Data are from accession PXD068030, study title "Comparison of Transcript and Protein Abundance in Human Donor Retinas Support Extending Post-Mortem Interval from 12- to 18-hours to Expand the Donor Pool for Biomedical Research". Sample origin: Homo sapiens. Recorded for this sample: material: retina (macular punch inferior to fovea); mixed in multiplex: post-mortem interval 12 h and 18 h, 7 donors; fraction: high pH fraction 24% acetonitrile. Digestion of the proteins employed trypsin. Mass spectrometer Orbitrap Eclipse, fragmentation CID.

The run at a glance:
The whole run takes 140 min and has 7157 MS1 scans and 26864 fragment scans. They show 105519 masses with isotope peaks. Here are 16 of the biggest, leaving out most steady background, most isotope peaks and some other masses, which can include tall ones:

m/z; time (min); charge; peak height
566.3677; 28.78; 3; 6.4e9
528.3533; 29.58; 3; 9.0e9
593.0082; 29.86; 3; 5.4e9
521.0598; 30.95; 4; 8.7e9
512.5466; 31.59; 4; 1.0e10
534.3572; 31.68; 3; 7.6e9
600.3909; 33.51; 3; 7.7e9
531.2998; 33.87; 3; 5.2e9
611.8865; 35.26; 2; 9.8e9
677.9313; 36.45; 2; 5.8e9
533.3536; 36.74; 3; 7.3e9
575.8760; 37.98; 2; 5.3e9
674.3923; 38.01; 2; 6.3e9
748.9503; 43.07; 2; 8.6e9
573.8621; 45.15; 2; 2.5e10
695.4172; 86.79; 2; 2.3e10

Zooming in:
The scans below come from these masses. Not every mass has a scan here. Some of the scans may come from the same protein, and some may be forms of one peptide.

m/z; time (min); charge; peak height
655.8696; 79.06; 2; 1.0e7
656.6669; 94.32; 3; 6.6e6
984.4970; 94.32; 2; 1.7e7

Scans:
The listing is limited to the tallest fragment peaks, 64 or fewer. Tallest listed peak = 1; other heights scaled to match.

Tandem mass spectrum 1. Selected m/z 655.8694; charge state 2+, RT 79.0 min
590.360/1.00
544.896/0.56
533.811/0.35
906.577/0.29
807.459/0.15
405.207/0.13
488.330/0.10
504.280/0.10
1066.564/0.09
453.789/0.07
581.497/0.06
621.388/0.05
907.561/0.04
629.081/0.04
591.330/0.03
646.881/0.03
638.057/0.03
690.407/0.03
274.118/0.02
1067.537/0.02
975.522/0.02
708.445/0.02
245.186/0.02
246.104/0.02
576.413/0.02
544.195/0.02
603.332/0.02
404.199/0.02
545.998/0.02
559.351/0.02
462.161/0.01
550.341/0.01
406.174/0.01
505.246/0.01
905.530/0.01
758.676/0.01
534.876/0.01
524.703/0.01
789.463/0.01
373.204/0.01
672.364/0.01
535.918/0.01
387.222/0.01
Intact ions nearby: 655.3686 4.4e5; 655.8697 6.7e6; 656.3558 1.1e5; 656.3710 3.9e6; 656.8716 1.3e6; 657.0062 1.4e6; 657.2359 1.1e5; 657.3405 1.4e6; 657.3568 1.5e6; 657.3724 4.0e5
Fragment assignments: 807.459 is b6, 405.207 is y3, 504.280 is y4, 1066.564 is b8, 646.881 is p-H2O++, 690.407 is y6, 245.186 is y2, 603.332 is y5, 789.463 is b6-H2O, 672.364 is y6-H2O
Call: [TMTpro]-SGTASVVC[Carbamidomethyl]LL
Confidence: 0.99
Protein: Immunoglobulin kappa constant (IGKC, P01834) (or a close relative)

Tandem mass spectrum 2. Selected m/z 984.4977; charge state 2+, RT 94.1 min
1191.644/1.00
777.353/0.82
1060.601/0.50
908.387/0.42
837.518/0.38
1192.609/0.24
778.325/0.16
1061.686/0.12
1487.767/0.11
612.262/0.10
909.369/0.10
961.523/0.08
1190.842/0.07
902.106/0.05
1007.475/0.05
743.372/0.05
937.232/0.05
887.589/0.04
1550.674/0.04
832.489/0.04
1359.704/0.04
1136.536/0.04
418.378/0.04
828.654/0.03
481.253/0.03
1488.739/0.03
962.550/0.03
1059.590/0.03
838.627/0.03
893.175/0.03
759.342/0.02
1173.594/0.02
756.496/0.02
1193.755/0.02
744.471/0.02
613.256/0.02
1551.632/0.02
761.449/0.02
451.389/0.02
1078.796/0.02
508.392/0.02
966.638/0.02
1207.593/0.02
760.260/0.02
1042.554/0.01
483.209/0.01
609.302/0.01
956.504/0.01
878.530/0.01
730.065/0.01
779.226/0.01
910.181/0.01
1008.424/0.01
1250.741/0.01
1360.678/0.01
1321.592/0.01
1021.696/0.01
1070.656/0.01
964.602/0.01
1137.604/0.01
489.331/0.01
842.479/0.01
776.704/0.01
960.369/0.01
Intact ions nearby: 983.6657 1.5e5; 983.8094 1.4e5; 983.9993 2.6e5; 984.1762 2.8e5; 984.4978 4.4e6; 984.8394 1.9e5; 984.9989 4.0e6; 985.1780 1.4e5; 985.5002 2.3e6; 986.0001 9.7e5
Fragment assignments: 1191.644 is b9, 777.353 is y6, 1060.601 is b8, 908.387 is y7, 1487.767 is b12, 961.523 is b7, 1007.475 is y8, 1550.674 is y14, 832.489 is b6, 1359.704 is b11, 1136.536 is y9, 759.342 is y6-H2O, 1173.594 is b9-H2O, 761.449 is b5, 1207.593 is y10, 1042.554 is b8-H2O, 1321.592 is y11, 489.331 is b2
Call: [TMTpro]-IAGTNAEVMPAQWEF
Confidence: 0.99
Protein: Glutamine synthetase (GLUL, P15104)

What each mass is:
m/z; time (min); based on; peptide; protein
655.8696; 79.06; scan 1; [TMTpro]-SGTASVVC[Carbamidomethyl]LL; IGKC (or a close relative)
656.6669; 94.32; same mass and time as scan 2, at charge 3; [TMTpro]-IAGTNAEVMPAQWEF; GLUL
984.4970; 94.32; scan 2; [TMTpro]-IAGTNAEVMPAQWEF; GLUL